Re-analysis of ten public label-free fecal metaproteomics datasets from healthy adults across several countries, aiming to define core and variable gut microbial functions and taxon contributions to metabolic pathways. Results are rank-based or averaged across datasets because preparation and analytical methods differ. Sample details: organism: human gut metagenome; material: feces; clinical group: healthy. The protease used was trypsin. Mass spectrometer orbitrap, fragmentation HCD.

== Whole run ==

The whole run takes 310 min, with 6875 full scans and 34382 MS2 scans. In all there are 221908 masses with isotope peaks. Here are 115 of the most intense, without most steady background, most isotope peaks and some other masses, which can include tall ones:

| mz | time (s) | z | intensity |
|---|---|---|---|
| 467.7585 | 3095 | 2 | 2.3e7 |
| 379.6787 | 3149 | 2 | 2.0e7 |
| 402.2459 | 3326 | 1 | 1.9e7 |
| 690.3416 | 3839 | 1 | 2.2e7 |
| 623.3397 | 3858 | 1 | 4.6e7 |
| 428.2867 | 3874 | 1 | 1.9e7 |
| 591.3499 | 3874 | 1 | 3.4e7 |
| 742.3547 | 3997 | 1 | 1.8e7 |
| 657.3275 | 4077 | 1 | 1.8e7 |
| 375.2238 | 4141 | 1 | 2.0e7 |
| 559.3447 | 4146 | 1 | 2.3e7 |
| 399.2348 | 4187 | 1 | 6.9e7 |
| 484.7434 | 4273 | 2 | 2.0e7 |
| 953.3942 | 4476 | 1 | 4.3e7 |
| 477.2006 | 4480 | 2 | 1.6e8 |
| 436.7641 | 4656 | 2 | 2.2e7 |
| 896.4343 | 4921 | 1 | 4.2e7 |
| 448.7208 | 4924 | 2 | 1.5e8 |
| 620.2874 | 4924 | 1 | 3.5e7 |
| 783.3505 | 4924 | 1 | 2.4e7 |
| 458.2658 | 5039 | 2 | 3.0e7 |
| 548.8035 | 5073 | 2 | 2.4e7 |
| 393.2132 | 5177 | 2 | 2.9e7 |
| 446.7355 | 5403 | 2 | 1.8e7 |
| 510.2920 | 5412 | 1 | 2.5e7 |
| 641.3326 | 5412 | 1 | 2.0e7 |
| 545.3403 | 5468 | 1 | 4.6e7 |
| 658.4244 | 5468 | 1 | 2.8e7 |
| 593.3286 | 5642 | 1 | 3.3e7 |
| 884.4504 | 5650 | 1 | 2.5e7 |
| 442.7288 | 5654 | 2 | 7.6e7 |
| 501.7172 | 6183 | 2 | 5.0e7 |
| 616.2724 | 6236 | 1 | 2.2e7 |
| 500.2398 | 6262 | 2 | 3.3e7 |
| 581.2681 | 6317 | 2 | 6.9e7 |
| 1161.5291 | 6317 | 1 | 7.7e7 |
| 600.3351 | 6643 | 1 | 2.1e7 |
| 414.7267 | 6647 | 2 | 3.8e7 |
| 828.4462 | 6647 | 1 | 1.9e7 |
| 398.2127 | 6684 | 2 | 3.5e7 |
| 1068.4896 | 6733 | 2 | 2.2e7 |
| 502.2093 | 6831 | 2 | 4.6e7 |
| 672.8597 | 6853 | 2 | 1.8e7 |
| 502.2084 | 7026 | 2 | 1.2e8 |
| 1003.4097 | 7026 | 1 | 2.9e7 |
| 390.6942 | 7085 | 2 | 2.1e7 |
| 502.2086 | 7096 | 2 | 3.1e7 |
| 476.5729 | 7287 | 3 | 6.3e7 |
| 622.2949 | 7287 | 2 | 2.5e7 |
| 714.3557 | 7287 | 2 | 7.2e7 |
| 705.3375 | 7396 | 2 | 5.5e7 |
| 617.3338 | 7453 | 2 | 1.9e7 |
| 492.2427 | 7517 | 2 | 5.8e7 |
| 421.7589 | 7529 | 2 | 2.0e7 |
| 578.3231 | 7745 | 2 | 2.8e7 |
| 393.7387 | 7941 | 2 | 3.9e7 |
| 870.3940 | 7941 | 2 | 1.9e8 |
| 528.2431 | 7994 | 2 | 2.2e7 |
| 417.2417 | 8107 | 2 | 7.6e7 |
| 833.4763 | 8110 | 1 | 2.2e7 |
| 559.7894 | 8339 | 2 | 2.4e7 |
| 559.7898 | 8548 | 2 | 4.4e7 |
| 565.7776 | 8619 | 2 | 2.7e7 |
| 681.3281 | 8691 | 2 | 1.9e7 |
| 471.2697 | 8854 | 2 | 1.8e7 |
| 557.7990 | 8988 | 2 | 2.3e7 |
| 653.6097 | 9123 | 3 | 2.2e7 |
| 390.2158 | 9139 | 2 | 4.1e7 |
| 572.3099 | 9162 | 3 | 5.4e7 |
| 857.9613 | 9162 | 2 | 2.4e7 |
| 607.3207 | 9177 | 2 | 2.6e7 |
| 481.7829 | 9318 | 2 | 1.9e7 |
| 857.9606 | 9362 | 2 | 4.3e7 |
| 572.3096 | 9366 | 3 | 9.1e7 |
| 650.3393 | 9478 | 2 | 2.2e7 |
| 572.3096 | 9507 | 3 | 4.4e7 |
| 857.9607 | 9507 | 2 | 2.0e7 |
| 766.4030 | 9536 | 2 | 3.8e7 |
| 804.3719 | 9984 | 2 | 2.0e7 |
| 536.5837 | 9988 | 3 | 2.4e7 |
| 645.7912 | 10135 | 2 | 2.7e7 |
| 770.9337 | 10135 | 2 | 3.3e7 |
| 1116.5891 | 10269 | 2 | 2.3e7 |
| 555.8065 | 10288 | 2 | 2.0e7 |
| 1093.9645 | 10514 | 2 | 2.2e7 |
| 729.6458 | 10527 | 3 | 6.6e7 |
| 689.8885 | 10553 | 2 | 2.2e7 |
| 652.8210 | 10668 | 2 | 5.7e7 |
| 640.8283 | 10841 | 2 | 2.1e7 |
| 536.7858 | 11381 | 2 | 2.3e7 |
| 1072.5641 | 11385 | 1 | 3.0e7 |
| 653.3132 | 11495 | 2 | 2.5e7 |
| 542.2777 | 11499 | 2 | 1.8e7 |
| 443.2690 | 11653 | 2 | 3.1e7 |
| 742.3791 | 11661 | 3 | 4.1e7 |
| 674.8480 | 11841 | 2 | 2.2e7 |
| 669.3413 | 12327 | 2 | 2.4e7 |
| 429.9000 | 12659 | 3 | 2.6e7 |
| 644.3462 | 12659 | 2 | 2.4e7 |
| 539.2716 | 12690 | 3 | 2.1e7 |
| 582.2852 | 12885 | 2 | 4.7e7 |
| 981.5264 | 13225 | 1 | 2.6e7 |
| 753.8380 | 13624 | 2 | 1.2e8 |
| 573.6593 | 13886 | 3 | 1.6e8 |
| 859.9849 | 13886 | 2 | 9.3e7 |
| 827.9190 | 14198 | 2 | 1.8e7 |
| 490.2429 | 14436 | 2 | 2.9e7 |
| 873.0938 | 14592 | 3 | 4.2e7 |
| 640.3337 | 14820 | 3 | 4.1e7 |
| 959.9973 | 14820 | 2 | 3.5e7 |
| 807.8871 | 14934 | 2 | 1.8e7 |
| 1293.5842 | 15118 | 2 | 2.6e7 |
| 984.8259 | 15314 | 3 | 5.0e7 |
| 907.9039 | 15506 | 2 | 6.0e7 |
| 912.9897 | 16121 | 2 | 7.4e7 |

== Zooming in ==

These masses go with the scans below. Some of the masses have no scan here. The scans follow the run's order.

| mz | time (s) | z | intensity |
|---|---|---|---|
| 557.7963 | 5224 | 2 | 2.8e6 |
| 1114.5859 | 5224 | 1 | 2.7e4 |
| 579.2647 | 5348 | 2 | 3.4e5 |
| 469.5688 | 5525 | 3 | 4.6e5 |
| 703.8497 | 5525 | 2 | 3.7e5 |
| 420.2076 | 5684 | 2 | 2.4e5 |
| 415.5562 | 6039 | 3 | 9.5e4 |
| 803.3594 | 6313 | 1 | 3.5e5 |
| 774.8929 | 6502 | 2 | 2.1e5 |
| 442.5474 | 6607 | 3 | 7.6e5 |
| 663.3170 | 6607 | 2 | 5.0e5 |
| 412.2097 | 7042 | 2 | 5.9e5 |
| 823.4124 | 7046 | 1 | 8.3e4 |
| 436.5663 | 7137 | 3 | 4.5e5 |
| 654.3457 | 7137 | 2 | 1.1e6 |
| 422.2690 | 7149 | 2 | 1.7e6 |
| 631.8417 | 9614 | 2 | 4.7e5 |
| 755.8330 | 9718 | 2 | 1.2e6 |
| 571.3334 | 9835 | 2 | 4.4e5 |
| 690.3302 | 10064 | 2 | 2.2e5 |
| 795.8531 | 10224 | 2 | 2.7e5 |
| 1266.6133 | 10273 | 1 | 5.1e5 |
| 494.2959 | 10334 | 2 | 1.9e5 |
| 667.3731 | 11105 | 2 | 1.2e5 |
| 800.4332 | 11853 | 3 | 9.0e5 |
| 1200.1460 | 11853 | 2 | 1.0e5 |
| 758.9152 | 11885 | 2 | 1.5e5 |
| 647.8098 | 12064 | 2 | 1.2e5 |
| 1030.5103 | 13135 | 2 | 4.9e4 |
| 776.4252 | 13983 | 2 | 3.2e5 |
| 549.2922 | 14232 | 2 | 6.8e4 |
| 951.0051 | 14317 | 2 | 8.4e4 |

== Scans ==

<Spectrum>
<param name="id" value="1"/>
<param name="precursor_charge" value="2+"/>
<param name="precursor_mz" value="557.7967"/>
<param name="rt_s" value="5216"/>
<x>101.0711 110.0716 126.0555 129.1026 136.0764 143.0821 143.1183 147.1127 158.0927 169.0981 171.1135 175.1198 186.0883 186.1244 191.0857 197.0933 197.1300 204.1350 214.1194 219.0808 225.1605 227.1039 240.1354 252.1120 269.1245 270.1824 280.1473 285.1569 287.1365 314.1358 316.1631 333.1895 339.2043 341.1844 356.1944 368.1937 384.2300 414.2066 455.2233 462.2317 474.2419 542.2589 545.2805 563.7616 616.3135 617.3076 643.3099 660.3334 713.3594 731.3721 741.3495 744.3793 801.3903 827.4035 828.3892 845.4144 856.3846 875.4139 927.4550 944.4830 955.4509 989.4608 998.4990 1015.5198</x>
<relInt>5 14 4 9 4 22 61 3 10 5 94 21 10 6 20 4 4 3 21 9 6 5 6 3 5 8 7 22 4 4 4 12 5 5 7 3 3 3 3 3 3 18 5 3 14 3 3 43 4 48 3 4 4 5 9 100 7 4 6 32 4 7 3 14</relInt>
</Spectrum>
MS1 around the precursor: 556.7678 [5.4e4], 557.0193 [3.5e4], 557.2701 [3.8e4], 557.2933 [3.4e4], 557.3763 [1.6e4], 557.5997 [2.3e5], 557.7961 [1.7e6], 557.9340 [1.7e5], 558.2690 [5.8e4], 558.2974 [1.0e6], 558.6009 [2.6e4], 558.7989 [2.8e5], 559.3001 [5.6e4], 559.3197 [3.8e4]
Leading candidate: VAVNATPESAR
Conf.: 0.99
Identified fragments: 143.1183: a2, 158.0927: y1-NH3, 171.1135: b2, 175.1198: y1, 186.0883: NA internal, 186.1244: VN-CO internal, 214.1194: VN internal, 227.1039: PE internal, 269.1245: NAT-H2O internal, 270.1824: b3, 280.1473: y5^2+, 285.1569: AVN internal, 287.1365: NAT internal, 314.1358: PES internal, 316.1631: y3-NH3, 333.1895: y3, 356.1944: AVNA internal, 384.2300: b4, 414.2066: y8-H2O^2+, 462.2317: y4, 542.2589: y5-NH3, 643.3099: y6-NH3, 660.3334: y6, 713.3594: y7-H2O, 731.3721: y7, 827.4035: y8-H2O, 828.3892: y8-NH3, 845.4144: y8, 927.4550: y9-NH3, 944.4830: y9, 998.4990: y10-NH3, 1015.5198: y10

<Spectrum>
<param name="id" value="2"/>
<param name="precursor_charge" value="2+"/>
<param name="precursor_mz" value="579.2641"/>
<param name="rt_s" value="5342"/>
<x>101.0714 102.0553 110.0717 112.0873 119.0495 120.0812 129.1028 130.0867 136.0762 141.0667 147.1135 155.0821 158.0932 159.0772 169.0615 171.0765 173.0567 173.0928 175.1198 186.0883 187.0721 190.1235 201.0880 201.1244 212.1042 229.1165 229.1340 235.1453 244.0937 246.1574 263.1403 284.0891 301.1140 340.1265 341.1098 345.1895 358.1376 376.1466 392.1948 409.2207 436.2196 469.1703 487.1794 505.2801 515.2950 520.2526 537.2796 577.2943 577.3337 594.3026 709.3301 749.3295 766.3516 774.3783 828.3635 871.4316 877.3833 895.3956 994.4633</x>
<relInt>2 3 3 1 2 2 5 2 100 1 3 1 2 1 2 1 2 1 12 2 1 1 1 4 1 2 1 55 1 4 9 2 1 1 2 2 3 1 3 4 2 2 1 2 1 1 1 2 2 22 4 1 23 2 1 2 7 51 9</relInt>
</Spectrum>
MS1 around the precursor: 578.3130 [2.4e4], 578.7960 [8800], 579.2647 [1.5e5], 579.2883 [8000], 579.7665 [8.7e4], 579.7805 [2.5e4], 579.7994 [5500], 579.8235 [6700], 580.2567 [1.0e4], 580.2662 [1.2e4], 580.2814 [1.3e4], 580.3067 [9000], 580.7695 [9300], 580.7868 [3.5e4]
Leading candidate: YVEGDGQYAR
Conf.: 0.99
Identified fragments: 101.0714: imm(Q), 102.0553: imm(E), 112.0873: imm(R-NH3), 136.0762: imm(Y), 158.0932: y1-NH3, 159.0772: EG-CO internal, 169.0615: EG-H2O internal, 173.0567: GD internal, 175.1198: y1, 186.0883: GQ internal, 187.0721: EG internal, 229.1340: y2-NH3, 235.1453: a2, 246.1574: y2, 263.1403: b2, 301.1140: DGQ internal, 358.1376: GDGQ internal, 392.1948: y3-NH3, 409.2207: y3, 520.2526: y4-NH3, 537.2796: y4, 594.3026: y5, 709.3301: y6, 749.3295: y7-NH3, 766.3516: y7, 877.3833: y8-H2O, 895.3956: y8, 994.4633: y9

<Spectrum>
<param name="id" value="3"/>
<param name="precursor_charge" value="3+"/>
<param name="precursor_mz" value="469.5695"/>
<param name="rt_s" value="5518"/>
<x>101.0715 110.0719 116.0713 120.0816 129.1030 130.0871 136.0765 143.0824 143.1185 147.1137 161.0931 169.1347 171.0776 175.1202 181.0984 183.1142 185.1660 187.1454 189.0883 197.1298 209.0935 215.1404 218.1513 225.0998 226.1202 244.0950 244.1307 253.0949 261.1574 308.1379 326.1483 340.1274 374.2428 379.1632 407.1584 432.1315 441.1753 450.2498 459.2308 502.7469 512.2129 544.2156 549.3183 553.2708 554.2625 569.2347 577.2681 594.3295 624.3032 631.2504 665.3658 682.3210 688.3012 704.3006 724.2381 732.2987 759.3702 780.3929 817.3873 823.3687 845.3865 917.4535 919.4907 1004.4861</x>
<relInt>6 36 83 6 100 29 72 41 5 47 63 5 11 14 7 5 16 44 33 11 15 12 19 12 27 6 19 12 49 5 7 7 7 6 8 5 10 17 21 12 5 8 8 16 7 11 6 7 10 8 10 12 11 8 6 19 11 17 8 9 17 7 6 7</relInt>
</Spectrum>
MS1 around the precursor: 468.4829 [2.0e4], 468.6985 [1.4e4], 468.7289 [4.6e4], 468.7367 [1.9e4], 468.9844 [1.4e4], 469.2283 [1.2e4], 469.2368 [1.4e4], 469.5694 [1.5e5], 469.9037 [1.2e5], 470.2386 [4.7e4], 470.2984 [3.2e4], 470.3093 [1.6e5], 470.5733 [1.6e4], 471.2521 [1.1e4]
Leading candidate: STITSHDAGYINK
Conf.: 0.99
Identified fragments: 110.0719: imm(H), 129.1030: y1-H2O, 130.0871: y1-NH3, 136.0765: imm(Y), 147.1137: y1, 161.0931: a2, 171.0776: b2-H2O, 187.1454: TI-CO internal, 189.0883: b2, 197.1298: TI-H2O internal, 215.1404: TI internal, 225.0998: SH internal, 244.0950: DAG internal, 244.1307: y2-NH3, 253.0949: HD internal, 261.1574: y2, 308.1379: TSH-H2O internal, 326.1483: TSH internal, 340.1274: SHD internal, 374.2428: y3, 407.1584: DAGY internal, 441.1753: TSHD internal, 459.2308: y8^2+, 502.7469: y9^2+, 553.2708: y10^2+, 594.3295: y5, 665.3658: y6, 780.3929: y7, 917.4535: y8, 1004.4861: y9

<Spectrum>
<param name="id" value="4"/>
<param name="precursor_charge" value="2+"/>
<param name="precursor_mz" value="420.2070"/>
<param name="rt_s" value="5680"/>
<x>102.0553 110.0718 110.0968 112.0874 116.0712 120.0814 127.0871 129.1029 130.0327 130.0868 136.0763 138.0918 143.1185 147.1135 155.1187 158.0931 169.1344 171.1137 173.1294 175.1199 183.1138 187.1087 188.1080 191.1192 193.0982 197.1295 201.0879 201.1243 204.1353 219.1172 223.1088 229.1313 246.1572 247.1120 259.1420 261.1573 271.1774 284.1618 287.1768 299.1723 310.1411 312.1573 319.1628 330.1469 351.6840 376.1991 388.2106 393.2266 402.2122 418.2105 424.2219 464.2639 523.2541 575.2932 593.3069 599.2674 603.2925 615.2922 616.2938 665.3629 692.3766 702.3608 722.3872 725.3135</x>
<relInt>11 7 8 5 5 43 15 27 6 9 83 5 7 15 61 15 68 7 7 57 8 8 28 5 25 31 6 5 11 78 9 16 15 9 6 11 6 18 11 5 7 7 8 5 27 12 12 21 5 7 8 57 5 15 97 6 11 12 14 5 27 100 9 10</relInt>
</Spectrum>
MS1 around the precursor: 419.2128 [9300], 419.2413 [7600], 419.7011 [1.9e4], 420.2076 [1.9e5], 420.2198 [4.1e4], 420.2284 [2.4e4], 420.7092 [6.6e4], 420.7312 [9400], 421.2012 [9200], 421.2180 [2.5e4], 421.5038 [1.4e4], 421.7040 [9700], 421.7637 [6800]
Leading candidate: M(ox)VEAFAR
Conf.: 0.99
Identified fragments: 102.0553: imm(E), 112.0874: imm(R-NH3), 120.0814: imm(F), 158.0931: y1-NH3, 175.1199: y1, 183.1138: b2-CH4SO, 219.1172: a2, 229.1313: y2-NH3, 246.1572: y2, 247.1120: b2, 312.1573: b3-CH4SO, 376.1991: y3-NH3, 388.2106: parent-CH4SO^2+, 393.2266: y3, 464.2639: y4, 575.2932: y5-H2O, 593.3069: y5, 692.3766: y6

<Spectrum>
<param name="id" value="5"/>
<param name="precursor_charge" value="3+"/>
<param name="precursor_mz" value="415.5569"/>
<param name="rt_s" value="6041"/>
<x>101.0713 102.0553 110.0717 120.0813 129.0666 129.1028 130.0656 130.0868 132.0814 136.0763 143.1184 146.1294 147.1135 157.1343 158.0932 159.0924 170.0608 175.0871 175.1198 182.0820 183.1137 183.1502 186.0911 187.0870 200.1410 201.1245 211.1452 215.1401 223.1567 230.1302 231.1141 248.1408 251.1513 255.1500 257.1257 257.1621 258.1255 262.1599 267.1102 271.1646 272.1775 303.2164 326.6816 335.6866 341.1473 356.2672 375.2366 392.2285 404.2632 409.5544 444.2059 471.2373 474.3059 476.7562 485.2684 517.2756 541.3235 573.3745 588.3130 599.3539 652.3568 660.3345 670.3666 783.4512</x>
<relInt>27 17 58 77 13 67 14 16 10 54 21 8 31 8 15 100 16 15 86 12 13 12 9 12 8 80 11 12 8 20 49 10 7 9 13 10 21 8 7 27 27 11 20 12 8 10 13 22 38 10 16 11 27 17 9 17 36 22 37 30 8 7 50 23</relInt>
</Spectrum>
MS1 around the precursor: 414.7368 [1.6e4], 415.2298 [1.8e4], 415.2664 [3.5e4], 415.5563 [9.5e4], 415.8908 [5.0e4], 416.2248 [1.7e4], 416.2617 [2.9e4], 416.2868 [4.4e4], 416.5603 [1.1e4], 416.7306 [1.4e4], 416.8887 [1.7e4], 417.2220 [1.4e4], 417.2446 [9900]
Leading candidate: QFWIEHTKR
Conf.: 0.99
Identified fragments: 101.0713: a1, 102.0553: imm(E), 110.0717: imm(H), 120.0813: imm(F), 158.0932: y1-NH3, 159.0924: imm(W), 175.1198: y1, 248.1408: a2, 258.1255: b2-H2O, 262.1599: y4-H2O^2+, 267.1102: EH internal, 271.1646: y4^2+, 303.2164: y2, 326.6816: y5-H2O^2+, 335.6866: y5^2+, 392.2285: y6^2+, 404.2632: y3, 409.5544: parent-H2O^3+, 444.2059: b3-H2O, 476.7562: y7-NH3^2+, 485.2684: y7^2+, 541.3235: y4, 652.3568: y5-H2O, 670.3666: y5, 783.4512: y6

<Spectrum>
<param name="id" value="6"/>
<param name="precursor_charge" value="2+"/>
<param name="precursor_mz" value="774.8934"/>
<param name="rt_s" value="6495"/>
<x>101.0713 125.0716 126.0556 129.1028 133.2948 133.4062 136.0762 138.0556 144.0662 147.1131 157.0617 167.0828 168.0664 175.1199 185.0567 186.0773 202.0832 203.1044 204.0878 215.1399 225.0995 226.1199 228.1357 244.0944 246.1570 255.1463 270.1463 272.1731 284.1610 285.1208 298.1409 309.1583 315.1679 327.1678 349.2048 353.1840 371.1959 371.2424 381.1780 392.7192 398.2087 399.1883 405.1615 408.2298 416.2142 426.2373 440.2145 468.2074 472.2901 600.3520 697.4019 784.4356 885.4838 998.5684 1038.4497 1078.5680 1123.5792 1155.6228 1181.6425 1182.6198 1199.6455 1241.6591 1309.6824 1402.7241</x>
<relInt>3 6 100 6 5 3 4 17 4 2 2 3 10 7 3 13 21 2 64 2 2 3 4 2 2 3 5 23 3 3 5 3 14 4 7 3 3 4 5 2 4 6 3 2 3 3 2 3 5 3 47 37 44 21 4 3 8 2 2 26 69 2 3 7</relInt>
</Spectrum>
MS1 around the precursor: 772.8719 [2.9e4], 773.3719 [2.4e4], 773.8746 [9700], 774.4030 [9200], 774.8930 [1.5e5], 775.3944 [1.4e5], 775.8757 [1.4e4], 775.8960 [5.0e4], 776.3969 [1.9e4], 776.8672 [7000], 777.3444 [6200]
Leading candidate: none found

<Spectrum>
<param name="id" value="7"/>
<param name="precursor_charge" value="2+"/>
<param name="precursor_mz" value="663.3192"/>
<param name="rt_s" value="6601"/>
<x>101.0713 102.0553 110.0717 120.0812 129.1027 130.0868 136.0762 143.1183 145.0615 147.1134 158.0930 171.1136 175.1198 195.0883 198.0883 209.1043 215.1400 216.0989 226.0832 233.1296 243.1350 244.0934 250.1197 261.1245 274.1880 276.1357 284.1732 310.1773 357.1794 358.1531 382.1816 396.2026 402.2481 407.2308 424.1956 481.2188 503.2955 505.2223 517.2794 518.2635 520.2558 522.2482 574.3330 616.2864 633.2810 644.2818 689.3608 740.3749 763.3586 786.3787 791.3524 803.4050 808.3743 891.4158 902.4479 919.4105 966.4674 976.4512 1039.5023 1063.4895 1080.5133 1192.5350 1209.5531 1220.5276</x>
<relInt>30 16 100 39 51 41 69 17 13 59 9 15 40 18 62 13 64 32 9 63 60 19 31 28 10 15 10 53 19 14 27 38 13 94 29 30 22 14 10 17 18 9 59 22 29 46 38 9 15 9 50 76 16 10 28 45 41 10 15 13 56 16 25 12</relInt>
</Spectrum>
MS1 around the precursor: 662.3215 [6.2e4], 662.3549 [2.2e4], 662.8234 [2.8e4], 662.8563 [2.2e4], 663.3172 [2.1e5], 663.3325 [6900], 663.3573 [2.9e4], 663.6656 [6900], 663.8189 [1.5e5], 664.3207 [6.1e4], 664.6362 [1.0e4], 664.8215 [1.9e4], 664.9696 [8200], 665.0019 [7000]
Leading candidate: GSAAHGYFQPYK
Conf.: 0.99
Identified fragments: 101.0713: imm(Q), 110.0717: imm(H), 120.0812: imm(F), 129.1027: y1-H2O, 130.0868: y1-NH3, 136.0762: imm(Y), 145.0615: b2, 147.1134: y1, 195.0883: HG internal, 198.0883: b3-H2O, 209.1043: AH internal, 216.0989: b3, 233.1296: PY-CO internal, 261.1245: PY internal, 276.1357: FQ internal, 310.1773: y2, 358.1531: HGY internal, 396.2026: a5, 407.2308: y3, 424.1956: b5, 481.2188: b6, 505.2223: HGYF internal, 517.2794: y4-H2O, 518.2635: y4-NH3, 520.2558: y8^2+, 616.2864: a7, 644.2818: b7, 763.3586: a8, 791.3524: b8, 891.4158: a9, 902.4479: y7, 919.4105: b9, 1039.5023: y8

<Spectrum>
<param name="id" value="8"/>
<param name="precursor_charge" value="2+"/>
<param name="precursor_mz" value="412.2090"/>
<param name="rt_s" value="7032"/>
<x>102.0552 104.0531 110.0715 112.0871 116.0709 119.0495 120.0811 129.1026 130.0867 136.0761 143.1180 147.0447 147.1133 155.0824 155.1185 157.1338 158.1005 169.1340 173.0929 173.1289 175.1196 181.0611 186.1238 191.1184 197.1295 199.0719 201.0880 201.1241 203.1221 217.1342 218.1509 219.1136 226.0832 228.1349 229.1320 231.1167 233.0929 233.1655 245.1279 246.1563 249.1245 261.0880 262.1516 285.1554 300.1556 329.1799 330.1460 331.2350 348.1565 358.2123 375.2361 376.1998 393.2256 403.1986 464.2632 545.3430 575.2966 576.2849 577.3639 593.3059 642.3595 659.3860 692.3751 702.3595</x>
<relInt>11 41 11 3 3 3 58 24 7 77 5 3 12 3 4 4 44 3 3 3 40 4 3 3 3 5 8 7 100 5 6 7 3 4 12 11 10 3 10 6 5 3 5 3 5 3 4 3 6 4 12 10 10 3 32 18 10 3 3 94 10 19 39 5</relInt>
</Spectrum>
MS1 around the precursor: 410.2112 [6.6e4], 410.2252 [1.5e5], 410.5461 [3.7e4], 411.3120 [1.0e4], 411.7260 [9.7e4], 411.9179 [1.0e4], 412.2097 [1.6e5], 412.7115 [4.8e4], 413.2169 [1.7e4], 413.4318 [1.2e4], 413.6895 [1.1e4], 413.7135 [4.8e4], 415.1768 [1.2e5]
Relative to scan 4, this peptide measures about 16.00 Da lighter. Shared peaks include scan 4's y1, y2, y3, y4, y5 and y6. Shifted by that mass: that scan's b2 to 231.1167.
Leading candidate: MVEAFAR
Conf.: 0.99
Identified fragments: 102.0552: imm(E), 104.0531: imm(M), 112.0871: imm(R-NH3), 120.0811: imm(F), 173.0929: EA-CO internal, 175.1196: y1, 191.1184: AF-CO internal, 201.0880: EA internal, 203.1221: a2, 219.1136: AF internal, 229.1320: y2-NH3, 231.1167: b2, 246.1563: y2, 300.1556: VEA internal, 330.1460: EAF-H2O internal, 348.1565: EAF internal, 376.1998: y3-NH3, 393.2256: y3, 464.2632: y4, 575.2966: y5-H2O, 576.2849: y5-NH3, 593.3059: y5, 692.3751: y6

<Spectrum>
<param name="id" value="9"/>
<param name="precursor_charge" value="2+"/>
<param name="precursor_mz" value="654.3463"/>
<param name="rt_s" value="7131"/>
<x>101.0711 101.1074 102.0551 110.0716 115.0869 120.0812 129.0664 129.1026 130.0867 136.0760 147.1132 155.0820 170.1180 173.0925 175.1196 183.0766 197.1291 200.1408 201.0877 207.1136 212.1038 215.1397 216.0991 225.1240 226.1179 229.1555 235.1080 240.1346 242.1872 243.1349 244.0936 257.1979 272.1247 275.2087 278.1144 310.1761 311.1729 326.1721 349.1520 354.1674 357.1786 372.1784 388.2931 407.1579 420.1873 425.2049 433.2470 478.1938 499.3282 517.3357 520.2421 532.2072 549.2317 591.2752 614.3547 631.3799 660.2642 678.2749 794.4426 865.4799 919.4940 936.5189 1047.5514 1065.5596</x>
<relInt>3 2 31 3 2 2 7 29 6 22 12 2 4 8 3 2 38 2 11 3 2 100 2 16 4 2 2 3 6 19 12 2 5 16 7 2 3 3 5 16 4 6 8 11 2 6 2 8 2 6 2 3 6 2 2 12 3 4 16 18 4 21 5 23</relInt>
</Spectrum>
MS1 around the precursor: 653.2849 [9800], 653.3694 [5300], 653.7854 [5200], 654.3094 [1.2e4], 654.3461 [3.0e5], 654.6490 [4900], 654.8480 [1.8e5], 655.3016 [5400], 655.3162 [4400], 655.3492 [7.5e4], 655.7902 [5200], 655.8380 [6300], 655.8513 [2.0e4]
Leading candidate: EIEAAYNELKK
Conf.: 0.99
Identified fragments: 101.1074: imm(K), 102.0551: a1, 129.1026: y1-H2O, 130.0867: y1-NH3, 136.0760: imm(Y), 147.1132: y1, 173.0925: EA-CO internal, 183.0766: EA-H2O internal, 201.0877: EA internal, 207.1136: AY-CO internal, 215.1397: a2, 216.0991: NE-CO internal, 225.1240: b2-H2O, 235.1080: AY internal, 242.1872: LK internal, 243.1349: b2, 244.0936: NE internal, 257.1979: y2-H2O, 272.1247: EAA internal, 275.2087: y2, 278.1144: YN internal, 349.1520: AYN internal, 354.1674: b3-H2O, 357.1786: NEL internal, 372.1784: b3, 388.2931: y3, 407.1579: YNE internal, 420.1873: AAYN internal, 425.2049: b4-H2O, 433.2470: y7^2+, 478.1938: AYNE internal, 499.3282: y4-H2O, 517.3357: y4, 520.2421: YNEL internal, 614.3547: y5-NH3, 631.3799: y5, 794.4426: y6, 865.4799: y7, 919.4940: y8-NH3, 936.5189: y8, 1047.5514: y9-H2O, 1065.5596: y9

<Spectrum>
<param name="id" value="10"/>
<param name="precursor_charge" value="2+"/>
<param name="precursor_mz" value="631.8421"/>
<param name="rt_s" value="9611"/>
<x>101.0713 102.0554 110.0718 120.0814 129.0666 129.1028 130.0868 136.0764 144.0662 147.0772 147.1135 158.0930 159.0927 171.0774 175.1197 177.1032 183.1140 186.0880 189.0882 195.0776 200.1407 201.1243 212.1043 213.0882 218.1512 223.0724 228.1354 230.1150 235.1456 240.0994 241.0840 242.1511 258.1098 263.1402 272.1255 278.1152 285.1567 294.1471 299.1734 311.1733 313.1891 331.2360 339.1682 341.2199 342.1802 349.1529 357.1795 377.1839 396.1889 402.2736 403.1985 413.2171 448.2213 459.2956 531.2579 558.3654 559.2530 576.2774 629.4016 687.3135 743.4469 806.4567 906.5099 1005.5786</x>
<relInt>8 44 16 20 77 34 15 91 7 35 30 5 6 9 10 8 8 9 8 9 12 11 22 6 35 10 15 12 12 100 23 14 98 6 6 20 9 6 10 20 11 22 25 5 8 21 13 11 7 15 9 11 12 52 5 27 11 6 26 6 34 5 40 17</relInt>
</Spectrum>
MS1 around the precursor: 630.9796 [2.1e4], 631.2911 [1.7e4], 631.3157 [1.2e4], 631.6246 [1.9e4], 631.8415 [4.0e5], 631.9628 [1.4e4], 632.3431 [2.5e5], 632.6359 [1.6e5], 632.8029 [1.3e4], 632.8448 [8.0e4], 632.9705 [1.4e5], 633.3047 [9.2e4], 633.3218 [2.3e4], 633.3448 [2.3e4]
Leading candidate: EQVYNAVGALAK
Conf.: 0.99
Identified fragments: 101.0713: imm(Q), 102.0554: a1, 129.0666: GA internal, 129.1028: y1-H2O, 130.0868: y1-NH3, 136.0764: imm(Y), 147.1135: y1, 158.0930: NA-CO internal, 186.0880: NA internal, 200.1407: y2-H2O, 201.1243: y2-NH3, 218.1512: y2, 228.1354: QV internal, 230.1150: a2, 235.1456: VY-CO internal, 240.0994: b2-H2O, 241.0840: b2-NH3, 242.1511: GAL internal, 258.1098: b2, 263.1402: VY internal, 278.1152: YN internal, 285.1567: NAV internal, 299.1734: AVGA internal, 313.1891: GALA internal, 331.2360: y3, 339.1682: b3-H2O, 341.2199: VGAL internal, 342.1802: NAVG internal, 349.1529: YNA internal, 357.1795: b3, 377.1839: VYN internal, 402.2736: y4, 448.2213: VYNA internal, 459.2956: y5, 558.3654: y6, 629.4016: y7, 687.3135: b6-H2O, 743.4469: y8, 906.5099: y9, 1005.5786: y10

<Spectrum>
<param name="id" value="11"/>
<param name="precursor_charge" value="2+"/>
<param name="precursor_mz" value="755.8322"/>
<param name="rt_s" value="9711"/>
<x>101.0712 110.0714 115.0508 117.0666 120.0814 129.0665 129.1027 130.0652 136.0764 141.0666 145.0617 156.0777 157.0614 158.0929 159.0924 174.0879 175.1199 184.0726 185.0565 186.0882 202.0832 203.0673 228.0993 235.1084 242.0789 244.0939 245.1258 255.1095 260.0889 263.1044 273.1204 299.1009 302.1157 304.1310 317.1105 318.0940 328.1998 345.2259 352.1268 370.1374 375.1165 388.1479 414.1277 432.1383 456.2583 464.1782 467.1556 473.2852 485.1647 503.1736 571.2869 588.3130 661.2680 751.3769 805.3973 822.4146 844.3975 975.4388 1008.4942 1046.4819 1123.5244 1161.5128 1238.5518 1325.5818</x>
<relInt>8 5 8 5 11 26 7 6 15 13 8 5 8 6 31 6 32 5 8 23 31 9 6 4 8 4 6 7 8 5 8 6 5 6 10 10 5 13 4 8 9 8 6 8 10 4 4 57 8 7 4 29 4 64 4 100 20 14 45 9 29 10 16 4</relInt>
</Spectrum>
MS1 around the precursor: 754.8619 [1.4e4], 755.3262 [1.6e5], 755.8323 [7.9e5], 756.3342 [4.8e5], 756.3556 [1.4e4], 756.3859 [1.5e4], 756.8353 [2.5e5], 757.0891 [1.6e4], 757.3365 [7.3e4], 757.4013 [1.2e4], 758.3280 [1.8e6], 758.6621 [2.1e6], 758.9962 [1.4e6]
Leading candidate: AGGSDDWAYDQGIR
Conf.: 0.99
Identified fragments: 101.0712: a2, 115.0508: GG internal, 117.0666: GS-CO internal, 129.0665: b2, 136.0764: imm(Y), 145.0617: GS internal, 158.0929: a3, 159.0924: imm(W), 175.1199: y1, 184.0726: GGS-H2O internal, 185.0565: SD-H2O internal, 186.0882: b3, 202.0832: GGS internal, 203.0673: SD internal, 235.1084: AY internal, 242.0789: GSD-H2O internal, 244.0939: DQ internal, 245.1258: a4, 255.1095: b4-H2O, 260.0889: GSD internal, 273.1204: b4, 302.1157: DW internal, 317.1105: GGSD internal, 318.0940: SDD internal, 328.1998: y3-NH3, 345.2259: y3, 370.1374: b5-H2O, 375.1165: GSDD internal, 388.1479: b5, 456.2583: y4-NH3, 464.1782: YDQG internal, 473.2852: y4, 485.1647: b6-H2O, 503.1736: b6, 571.2869: y5-NH3, 588.3130: y5, 751.3769: y6, 822.4146: y7, 1008.4942: y8, 1123.5244: y9, 1238.5518: y10, 1325.5818: y11

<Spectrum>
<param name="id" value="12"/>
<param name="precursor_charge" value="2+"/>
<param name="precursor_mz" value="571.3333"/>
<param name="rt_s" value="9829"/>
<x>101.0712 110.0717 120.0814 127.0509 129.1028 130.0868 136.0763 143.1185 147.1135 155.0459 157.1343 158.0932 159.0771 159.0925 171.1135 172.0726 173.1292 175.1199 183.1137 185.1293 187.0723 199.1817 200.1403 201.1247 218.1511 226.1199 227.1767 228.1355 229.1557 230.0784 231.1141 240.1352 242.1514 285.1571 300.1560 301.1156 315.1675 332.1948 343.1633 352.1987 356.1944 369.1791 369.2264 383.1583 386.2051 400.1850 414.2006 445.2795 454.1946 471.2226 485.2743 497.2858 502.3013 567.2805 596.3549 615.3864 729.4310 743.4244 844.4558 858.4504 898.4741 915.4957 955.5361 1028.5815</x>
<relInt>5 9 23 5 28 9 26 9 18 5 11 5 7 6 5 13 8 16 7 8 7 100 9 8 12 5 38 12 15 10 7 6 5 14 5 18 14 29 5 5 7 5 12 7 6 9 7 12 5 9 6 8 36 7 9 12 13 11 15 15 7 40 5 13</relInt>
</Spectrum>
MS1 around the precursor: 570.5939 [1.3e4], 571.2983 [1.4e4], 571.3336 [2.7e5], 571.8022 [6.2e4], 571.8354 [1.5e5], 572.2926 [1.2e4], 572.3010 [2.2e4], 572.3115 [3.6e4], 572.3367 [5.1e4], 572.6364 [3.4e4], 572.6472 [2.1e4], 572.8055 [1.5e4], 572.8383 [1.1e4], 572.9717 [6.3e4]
Leading candidate: ILADNLGLNAK
Conf.: 0.99
Identified fragments: 129.1028: y1-H2O, 130.0868: y1-NH3, 143.1185: LG-CO internal, 147.1135: y1, 157.1343: LA-CO internal, 159.0771: AD-CO internal, 171.1135: LG internal, 185.1293: LA internal, 187.0723: AD internal, 199.1817: a2, 200.1403: y2-H2O, 201.1247: y2-NH3, 218.1511: y2, 227.1767: b2, 228.1355: NL internal, 230.0784: DN internal, 285.1571: NLG internal, 300.1560: LAD internal, 301.1156: ADN internal, 315.1675: y3-NH3, 332.1948: y3, 343.1633: DNL internal, 356.1944: GLNA internal, 400.1850: DNLG internal, 414.2006: LADN internal, 445.2795: y4, 485.2743: y5-NH3, 502.3013: y5, 615.3864: y6, 729.4310: y7, 844.4558: y8, 898.4741: y9-NH3, 915.4957: y9, 1028.5815: y10

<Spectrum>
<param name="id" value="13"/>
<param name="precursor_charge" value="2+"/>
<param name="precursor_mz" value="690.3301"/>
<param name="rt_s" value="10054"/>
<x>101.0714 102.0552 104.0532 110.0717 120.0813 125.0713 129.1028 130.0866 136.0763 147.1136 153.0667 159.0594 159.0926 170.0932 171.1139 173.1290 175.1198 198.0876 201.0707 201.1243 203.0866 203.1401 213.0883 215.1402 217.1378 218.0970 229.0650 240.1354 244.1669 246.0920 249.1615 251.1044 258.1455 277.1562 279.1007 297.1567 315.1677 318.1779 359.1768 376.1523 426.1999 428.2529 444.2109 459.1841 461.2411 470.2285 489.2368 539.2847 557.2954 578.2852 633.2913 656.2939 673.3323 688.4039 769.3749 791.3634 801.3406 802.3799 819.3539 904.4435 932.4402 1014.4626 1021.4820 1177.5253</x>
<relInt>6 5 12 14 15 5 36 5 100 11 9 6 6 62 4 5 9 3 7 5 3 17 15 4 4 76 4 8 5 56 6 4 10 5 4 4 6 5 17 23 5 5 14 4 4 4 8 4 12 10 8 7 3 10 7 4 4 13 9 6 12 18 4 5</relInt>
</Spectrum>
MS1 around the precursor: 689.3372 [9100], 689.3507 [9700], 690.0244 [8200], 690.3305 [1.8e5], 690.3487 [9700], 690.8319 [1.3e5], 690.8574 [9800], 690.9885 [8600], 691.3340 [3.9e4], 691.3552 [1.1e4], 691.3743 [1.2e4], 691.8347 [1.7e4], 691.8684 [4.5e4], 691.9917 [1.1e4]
Leading candidate: NMIGEKEPDYLA
Conf.: 0.99
Identified fragments: 102.0552: imm(E), 104.0532: imm(M), 136.0763: imm(Y), 171.1139: IG internal, 203.1401: y2, 213.0883: PD internal, 218.0970: a2, 229.0650: b2-NH3, 240.1354: EK-H2O internal, 246.0920: b2, 249.1615: YL-CO internal, 251.1044: DY-CO internal, 258.1455: EK internal, 277.1562: YL internal, 279.1007: DY internal, 297.1567: GEK-H2O internal, 315.1677: GEK internal, 359.1768: b3, 376.1523: PDY internal, 428.2529: IGEK internal, 444.2109: GEKE internal, 470.2285: KEPD internal, 489.2368: PDYL internal, 578.2852: y5, 673.3323: b6, 802.3799: b7, 1014.4626: b9, 1021.4820: y9, 1177.5253: b10

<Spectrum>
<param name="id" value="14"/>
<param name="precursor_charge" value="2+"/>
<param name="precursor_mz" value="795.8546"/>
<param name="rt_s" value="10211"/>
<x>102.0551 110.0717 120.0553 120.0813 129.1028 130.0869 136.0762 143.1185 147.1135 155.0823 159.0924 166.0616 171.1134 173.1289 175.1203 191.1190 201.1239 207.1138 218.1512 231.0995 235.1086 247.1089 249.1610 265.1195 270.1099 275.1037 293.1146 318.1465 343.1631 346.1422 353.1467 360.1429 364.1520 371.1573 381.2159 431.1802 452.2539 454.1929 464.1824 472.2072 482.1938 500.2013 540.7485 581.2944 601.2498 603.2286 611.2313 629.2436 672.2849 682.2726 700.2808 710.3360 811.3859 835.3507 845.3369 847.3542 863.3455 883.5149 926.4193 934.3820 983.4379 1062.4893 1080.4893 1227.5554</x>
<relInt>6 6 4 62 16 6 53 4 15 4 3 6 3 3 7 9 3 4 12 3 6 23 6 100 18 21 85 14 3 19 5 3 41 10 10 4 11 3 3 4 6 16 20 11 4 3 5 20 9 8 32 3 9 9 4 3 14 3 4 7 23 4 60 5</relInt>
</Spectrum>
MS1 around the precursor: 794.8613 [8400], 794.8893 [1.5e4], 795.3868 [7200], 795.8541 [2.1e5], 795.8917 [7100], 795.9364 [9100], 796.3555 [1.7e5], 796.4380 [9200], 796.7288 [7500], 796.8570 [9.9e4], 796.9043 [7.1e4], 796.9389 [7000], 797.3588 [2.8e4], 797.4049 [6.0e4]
Leading candidate: no peptide assigned

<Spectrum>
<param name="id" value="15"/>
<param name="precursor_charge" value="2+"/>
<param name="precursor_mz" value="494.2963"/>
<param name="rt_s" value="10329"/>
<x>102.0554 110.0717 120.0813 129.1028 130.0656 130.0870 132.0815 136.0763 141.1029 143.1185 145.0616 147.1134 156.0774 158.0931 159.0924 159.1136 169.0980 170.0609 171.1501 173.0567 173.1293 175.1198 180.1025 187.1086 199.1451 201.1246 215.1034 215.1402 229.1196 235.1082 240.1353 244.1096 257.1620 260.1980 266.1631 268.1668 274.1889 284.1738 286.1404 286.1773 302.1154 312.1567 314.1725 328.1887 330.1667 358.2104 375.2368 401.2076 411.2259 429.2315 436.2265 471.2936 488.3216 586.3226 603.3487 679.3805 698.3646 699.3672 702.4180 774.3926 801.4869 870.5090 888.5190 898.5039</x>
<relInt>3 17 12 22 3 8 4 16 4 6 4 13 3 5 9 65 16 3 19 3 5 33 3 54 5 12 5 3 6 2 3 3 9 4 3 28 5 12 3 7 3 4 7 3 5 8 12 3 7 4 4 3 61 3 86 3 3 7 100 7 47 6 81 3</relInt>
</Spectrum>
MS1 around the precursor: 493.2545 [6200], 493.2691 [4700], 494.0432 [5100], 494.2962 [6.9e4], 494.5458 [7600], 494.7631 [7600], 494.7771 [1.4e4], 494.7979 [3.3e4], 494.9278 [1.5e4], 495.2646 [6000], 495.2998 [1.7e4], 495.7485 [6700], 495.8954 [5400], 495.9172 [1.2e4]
Leading candidate: VSEAIISIR
Conf.: 0.95
Identified fragments: 102.0554: imm(E), 158.0931: y1-NH3, 159.1136: a2, 169.0980: b2-H2O, 173.1293: IS-CO internal, 175.1198: y1, 187.1086: b2, 201.1246: IS internal, 314.1725: EAI internal, 358.2104: y3-NH3, 375.2368: y3, 401.2076: SEAI internal, 471.2936: y4-NH3, 488.3216: y4, 801.4869: y7, 870.5090: y8-H2O, 888.5190: y8

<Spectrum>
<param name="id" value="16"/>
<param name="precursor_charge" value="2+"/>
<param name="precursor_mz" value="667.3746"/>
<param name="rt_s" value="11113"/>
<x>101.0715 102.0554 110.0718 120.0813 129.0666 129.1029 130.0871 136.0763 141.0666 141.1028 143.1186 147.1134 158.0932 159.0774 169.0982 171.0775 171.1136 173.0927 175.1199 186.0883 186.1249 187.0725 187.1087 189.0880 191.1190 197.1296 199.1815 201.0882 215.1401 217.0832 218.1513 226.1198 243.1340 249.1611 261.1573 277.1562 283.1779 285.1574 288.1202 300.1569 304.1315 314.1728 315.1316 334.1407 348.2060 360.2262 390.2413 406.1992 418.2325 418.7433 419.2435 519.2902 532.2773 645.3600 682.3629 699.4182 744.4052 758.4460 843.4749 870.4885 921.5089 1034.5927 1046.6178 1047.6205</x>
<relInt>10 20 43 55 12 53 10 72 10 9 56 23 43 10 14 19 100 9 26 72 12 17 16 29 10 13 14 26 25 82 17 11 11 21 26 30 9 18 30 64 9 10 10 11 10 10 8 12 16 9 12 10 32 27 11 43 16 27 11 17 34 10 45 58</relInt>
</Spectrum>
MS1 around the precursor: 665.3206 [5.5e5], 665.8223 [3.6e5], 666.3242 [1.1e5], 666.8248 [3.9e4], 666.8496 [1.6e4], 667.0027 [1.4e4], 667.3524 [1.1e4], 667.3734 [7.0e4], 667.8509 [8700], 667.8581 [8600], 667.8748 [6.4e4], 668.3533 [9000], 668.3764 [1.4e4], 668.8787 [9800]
Leading candidate: VAEIYLINAEAK
Conf.: 0.99
Identified fragments: 102.0554: imm(E), 129.1029: y1-H2O, 130.0871: y1-NH3, 136.0763: imm(Y), 143.1186: a2, 147.1134: y1, 171.1136: b2, 218.1513: y2, 300.1569: b3, 314.1728: AEI internal, 315.1316: NAE internal, 390.2413: IYL internal, 406.1992: EIY internal, 418.2325: y4, 532.2773: y5, 645.3600: y6, 758.4460: y7, 921.5089: y8, 1034.5927: y9

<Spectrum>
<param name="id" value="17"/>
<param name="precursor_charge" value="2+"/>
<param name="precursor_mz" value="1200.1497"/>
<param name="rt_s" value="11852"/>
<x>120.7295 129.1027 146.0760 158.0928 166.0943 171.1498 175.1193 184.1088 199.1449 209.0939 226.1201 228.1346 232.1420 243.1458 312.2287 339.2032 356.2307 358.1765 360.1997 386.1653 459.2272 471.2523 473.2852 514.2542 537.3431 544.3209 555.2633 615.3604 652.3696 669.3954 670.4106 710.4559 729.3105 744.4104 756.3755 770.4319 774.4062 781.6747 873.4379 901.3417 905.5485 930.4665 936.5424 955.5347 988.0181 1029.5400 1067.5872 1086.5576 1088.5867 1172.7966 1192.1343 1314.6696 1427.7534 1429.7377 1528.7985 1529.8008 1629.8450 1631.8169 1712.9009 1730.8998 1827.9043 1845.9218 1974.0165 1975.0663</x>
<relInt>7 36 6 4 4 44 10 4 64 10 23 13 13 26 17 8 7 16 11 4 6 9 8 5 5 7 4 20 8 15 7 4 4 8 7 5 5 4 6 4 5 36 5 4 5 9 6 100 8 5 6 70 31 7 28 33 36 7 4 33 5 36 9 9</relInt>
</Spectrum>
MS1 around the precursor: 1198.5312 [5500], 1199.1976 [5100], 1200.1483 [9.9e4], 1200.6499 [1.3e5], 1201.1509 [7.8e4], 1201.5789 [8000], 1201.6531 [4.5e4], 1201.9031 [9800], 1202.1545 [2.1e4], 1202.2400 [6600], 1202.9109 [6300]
Leading candidate: VVINKDTTTIIDGVGEEAAIQGR
Conf.: 0.99
Identified fragments: 158.0928: y1-NH3, 171.1498: a2, 175.1193: y1, 199.1449: b2, 228.1346: IN internal, 232.1420: y2, 243.1458: NK internal, 312.2287: b3, 356.2307: INK internal, 360.1997: y3, 473.2852: y4, 537.3431: b5-NH3, 544.3209: y5, 615.3604: y6, 652.3696: b6-NH3, 669.3954: b6, 873.4379: y8, 930.4665: y9, 1029.5400: y10, 1086.5576: y11, 1314.6696: y13, 1427.7534: y14, 1528.7985: y15, 1529.8008: y15 iso1, 1629.8450: y16, 1712.9009: y17-H2O, 1730.8998: y17, 1827.9043: y18-H2O, 1845.9218: y18, 1974.0165: y19

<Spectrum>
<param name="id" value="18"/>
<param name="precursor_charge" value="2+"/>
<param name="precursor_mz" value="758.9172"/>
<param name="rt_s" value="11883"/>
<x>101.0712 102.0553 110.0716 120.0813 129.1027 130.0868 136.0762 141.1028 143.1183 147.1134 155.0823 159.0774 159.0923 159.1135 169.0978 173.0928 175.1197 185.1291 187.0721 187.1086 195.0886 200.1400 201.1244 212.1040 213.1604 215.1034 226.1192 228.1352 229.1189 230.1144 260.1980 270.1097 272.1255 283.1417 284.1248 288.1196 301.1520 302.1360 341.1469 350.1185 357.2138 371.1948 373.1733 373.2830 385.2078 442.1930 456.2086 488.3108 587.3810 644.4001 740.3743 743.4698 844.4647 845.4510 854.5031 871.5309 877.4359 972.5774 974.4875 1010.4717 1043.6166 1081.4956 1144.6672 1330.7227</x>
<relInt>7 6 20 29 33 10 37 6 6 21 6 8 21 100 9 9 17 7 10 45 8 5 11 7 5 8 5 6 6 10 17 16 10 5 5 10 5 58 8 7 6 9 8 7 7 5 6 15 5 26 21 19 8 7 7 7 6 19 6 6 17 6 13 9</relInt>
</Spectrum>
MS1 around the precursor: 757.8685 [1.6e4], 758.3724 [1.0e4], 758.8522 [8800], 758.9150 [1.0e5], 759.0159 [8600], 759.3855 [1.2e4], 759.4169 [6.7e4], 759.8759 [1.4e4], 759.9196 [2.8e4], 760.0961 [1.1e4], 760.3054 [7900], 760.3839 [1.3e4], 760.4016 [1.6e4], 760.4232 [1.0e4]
Leading candidate: SVDATATQVGVDILK
Conf.: 0.99
Identified fragments: 101.0712: imm(Q), 129.1027: y1-H2O, 130.0868: y1-NH3, 147.1134: y1, 155.0823: AT-H2O internal, 159.0774: DA-CO internal, 159.1135: a2, 169.0978: b2-H2O, 173.0928: AT internal, 187.0721: DA internal, 187.1086: b2, 200.1400: QV-CO internal, 201.1244: DI-CO internal, 212.1040: TQ-H2O internal, 215.1034: VD internal, 228.1352: QV internal, 229.1189: DI internal, 230.1144: TQ internal, 260.1980: y2, 270.1097: DAT-H2O internal, 272.1255: GVD internal, 283.1417: ATQ-H2O internal, 284.1248: b3-H2O, 288.1196: DAT internal, 301.1520: ATQ internal, 302.1360: b3, 371.1948: VGVD internal, 373.1733: b4, 373.2830: y3, 385.2078: GVDI internal, 456.2086: b5-H2O, 488.3108: y4, 587.3810: y5, 644.4001: y6, 743.4698: y7, 854.5031: y8-NH3, 871.5309: y8, 972.5774: y9, 1043.6166: y10, 1144.6672: y11, 1330.7227: y13

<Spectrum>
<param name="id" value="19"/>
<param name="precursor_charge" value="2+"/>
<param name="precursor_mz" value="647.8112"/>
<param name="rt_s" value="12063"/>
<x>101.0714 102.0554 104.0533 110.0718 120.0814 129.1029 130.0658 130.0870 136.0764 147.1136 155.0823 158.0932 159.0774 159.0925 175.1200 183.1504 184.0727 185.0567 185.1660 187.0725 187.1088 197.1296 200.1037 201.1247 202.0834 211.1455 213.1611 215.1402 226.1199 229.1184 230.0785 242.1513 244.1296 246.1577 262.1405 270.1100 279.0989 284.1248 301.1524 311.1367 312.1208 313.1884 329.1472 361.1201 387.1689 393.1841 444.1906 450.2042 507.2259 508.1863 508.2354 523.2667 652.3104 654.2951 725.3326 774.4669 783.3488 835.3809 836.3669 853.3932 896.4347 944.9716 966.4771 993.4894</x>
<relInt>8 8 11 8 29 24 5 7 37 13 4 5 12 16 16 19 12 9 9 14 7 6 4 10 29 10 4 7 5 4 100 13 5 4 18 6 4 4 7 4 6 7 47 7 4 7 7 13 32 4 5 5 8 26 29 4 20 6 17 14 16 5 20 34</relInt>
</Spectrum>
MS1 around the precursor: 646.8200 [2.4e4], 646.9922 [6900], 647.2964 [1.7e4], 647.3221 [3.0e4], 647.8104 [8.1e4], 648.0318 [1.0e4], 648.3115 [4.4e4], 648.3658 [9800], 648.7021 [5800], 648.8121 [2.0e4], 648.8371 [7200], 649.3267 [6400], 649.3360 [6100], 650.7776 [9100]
Leading candidate: NDVLQAFGGMDK
Conf.: 0.99
Identified fragments: 101.0714: imm(Q), 104.0533: imm(M), 120.0814: imm(F), 129.1029: y1-H2O, 130.0870: y1-NH3, 147.1136: y1, 185.1660: VL-CO internal, 200.1037: QA internal, 202.0834: a2, 213.1611: VL internal, 230.0785: b2, 242.1513: LQ internal, 244.1296: y2-H2O, 262.1405: y2, 301.1524: a3, 311.1367: b3-H2O, 312.1208: b3-NH3, 313.1884: LQA internal, 329.1472: b3, 361.1201: GGMD internal, 393.1841: y3, 450.2042: y4, 507.2259: y5, 654.2951: y6, 725.3326: y7, 835.3809: y8-H2O, 836.3669: y8-NH3, 853.3932: y8, 966.4771: y9

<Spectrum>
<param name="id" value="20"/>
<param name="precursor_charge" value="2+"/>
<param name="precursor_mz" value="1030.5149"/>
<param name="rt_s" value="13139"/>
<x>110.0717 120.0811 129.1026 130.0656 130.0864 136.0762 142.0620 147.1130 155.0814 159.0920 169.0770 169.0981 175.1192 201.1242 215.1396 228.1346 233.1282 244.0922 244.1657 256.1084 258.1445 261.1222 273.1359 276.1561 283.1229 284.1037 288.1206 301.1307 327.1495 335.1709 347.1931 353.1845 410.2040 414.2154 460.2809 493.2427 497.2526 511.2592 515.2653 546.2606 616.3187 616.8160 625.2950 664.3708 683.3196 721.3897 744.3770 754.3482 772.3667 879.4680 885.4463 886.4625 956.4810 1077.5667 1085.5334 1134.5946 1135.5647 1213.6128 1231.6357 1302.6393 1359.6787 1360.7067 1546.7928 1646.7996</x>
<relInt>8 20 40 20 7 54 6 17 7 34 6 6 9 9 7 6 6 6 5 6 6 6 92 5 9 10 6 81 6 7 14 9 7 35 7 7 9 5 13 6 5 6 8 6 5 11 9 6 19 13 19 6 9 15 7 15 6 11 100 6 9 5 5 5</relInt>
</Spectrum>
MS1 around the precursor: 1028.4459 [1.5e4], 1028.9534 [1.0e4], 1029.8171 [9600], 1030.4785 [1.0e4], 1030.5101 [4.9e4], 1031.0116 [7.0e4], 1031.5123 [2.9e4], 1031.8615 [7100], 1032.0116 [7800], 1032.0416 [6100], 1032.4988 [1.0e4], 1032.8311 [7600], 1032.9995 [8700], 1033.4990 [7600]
Leading candidate: NWLTADGAPGPTGTGGFIAEK
Conf.: 0.99
Identified fragments: 120.0811: imm(F), 129.1026: y1-H2O, 130.0864: y1-NH3, 147.1130: y1, 155.0814: PG internal, 159.0920: imm(W), 169.0981: AP internal, 215.1396: LT internal, 244.0922: ADG internal, 258.1445: y2-H2O, 273.1359: a2, 276.1561: y2, 283.1229: b2-H2O, 284.1037: b2-NH3, 288.1206: TAD internal, 301.1307: b2, 347.1931: y3, 353.1845: PGPT internal, 410.2040: PGPTG internal, 414.2154: b3, 460.2809: y4, 497.2526: b4-H2O, 515.2653: b4, 616.3187: y13^2+, 616.8160: y13^2+ iso1, 664.3708: y6, 683.3196: b6-H2O, 721.3897: y7, 879.4680: y9, 1077.5667: y11, 1134.5946: y12, 1213.6128: y13-H2O, 1231.6357: y13, 1359.6787: y15, 1646.7996: y18

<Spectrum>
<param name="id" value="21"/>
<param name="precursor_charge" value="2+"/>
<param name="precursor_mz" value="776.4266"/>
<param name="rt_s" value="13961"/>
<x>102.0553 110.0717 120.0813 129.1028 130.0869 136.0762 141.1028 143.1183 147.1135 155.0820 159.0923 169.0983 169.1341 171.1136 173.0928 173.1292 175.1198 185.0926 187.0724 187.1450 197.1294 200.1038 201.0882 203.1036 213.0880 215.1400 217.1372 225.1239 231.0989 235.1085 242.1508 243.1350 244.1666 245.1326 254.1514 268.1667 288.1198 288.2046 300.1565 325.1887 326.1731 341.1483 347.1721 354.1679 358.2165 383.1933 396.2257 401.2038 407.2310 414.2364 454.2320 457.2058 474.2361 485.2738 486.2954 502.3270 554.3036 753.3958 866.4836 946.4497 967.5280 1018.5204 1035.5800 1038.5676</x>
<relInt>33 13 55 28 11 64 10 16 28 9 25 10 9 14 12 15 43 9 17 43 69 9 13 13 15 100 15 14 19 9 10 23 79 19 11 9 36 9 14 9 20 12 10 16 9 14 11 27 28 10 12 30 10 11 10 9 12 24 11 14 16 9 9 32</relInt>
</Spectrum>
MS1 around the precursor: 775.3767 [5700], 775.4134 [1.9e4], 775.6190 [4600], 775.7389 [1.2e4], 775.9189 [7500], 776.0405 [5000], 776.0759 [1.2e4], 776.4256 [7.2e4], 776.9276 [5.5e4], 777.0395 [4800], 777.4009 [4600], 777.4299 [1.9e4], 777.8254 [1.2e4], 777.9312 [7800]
Leading candidate: LTEGIATLGAAFYPK
Conf.: 0.99
Identified fragments: 102.0553: imm(E), 120.0813: imm(F), 129.1028: y1-H2O, 130.0869: y1-NH3, 136.0762: imm(Y), 143.1183: GI-CO internal, 147.1135: y1, 155.0820: AT-H2O internal, 171.1136: GI internal, 173.0928: AT internal, 187.0724: EG internal, 187.1450: a2, 197.1294: b2-H2O, 200.1038: GAA internal, 203.1036: TE-CO internal, 213.0880: TE-H2O internal, 215.1400: b2, 231.0989: TE internal, 242.1508: GIA internal, 244.1666: y2, 288.1198: TEG internal, 300.1565: EGI internal, 326.1731: b3-H2O, 347.1721: GAAF internal, 383.1933: b4-H2O, 401.2038: b4, 407.2310: y3, 554.3036: y4, 753.3958: y7, 866.4836: y8, 967.5280: y9, 1038.5676: y10

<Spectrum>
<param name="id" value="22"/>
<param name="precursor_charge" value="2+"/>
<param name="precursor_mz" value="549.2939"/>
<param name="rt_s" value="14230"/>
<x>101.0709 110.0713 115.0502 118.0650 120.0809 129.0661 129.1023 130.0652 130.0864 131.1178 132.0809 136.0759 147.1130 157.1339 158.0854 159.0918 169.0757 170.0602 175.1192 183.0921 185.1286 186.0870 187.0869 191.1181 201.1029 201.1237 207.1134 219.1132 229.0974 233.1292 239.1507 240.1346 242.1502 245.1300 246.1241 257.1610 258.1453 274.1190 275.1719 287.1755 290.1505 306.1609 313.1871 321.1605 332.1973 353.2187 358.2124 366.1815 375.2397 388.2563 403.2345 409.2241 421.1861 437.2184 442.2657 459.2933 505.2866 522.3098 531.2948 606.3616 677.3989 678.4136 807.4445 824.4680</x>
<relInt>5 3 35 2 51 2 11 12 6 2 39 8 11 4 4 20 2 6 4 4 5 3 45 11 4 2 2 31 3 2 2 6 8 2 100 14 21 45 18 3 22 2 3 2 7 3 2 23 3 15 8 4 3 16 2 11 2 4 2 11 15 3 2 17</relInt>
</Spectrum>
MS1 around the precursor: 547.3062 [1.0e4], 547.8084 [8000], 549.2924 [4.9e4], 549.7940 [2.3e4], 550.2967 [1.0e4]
Leading candidate: SWFAFALQK
Conf.: 0.99
Identified fragments: 101.0709: imm(Q), 120.0809: imm(F), 129.1023: y1-H2O, 130.0864: y1-NH3, 147.1130: y1, 157.1339: AL-CO internal, 159.0918: imm(W), 185.1286: AL internal, 191.1181: FA-CO internal, 219.1132: FA internal, 242.1502: LQ internal, 246.1241: a2, 257.1610: y2-H2O, 258.1453: y2-NH3, 274.1190: b2, 275.1719: y2, 290.1505: AFA internal, 313.1871: ALQ internal, 332.1973: FAL internal, 366.1815: FAF internal, 388.2563: y3, 403.2345: AFAL internal, 421.1861: b3, 437.2184: FAFA internal, 442.2657: y4-NH3, 459.2933: y4, 606.3616: y5, 677.3989: y6, 807.4445: y7-NH3, 824.4680: y7

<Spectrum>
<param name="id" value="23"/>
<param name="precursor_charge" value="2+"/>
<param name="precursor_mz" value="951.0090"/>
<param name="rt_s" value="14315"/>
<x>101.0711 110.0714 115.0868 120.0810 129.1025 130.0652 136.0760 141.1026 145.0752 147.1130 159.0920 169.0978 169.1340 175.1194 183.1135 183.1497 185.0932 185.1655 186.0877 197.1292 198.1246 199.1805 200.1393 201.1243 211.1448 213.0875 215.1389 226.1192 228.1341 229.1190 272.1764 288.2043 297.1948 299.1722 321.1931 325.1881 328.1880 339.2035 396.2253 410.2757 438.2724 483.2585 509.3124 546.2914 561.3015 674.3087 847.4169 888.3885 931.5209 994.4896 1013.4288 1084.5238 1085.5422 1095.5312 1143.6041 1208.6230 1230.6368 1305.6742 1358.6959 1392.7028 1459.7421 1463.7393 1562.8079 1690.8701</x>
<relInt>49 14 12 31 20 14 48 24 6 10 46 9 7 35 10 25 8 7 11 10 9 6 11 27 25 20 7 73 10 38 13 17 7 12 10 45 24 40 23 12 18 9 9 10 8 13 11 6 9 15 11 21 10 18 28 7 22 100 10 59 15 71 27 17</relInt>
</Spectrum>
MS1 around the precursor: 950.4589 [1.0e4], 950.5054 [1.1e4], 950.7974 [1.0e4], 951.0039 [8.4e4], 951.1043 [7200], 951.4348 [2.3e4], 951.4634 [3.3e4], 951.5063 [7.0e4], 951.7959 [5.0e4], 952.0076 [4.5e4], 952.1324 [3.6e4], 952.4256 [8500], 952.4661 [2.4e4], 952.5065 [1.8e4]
Leading candidate: LPQVASPLTFATEEEIR
Conf.: 0.99
Identified fragments: 101.0711: imm(Q), 120.0810: imm(F), 175.1194: y1, 183.1497: a2, 185.0932: SP internal, 197.1292: LT-H2O internal, 198.1246: PQ-CO internal, 200.1393: QV-CO internal, 211.1448: b2, 215.1389: LT internal, 226.1192: PQ internal, 228.1341: QV internal, 288.2043: y2, 299.1722: QVA internal, 321.1931: b3-H2O, 325.1881: PQV internal, 339.2035: b3, 396.2253: PQVA internal, 410.2757: a4, 438.2724: b4, 483.2585: PQVAS internal, 509.3124: b5, 546.2914: y4, 847.4169: y7, 994.4896: y8, 1095.5312: y9, 1208.6230: y10, 1305.6742: y11, 1392.7028: y12, 1463.7393: y13, 1562.8079: y14, 1690.8701: y15

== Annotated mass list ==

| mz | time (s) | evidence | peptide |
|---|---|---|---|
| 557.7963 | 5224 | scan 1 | VAVNATPESAR |
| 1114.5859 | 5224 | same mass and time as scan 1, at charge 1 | VAVNATPESAR |
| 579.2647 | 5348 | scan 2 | YVEGDGQYAR |
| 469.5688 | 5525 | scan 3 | STITSHDAGYINK |
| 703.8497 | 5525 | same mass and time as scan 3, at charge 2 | STITSHDAGYINK |
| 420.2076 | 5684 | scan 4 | M(ox)VEAFAR |
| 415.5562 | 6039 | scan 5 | QFWIEHTKR |
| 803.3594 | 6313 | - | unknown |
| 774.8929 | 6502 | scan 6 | unknown |
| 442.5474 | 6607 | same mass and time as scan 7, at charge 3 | GSAAHGYFQPYK |
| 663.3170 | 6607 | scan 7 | GSAAHGYFQPYK |
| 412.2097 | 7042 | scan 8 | MVEAFAR |
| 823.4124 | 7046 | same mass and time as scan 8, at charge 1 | MVEAFAR |
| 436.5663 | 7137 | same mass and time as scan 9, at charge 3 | EIEAAYNELKK |
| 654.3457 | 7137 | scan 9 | EIEAAYNELKK |
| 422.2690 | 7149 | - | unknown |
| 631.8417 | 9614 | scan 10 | EQVYNAVGALAK |
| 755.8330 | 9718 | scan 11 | AGGSDDWAYDQGIR |
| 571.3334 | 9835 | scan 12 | ILADNLGLNAK |
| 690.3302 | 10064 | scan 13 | NMIGEKEPDYLA |
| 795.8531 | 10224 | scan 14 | unknown |
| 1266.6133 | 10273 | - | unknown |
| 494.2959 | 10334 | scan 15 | VSEAIISIR |
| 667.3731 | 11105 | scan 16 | VAEIYLINAEAK |
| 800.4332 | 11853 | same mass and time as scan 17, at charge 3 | VVINKDTTTIIDGVGEEAAIQGR |
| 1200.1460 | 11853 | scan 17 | VVINKDTTTIIDGVGEEAAIQGR |
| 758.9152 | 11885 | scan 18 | SVDATATQVGVDILK |
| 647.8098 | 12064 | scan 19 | NDVLQAFGGMDK |
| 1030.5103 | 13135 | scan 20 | NWLTADGAPGPTGTGGFIAEK |
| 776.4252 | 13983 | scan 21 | LTEGIATLGAAFYPK |
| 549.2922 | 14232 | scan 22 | SWFAFALQK |
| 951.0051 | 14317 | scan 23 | LPQVASPLTFATEEEIR |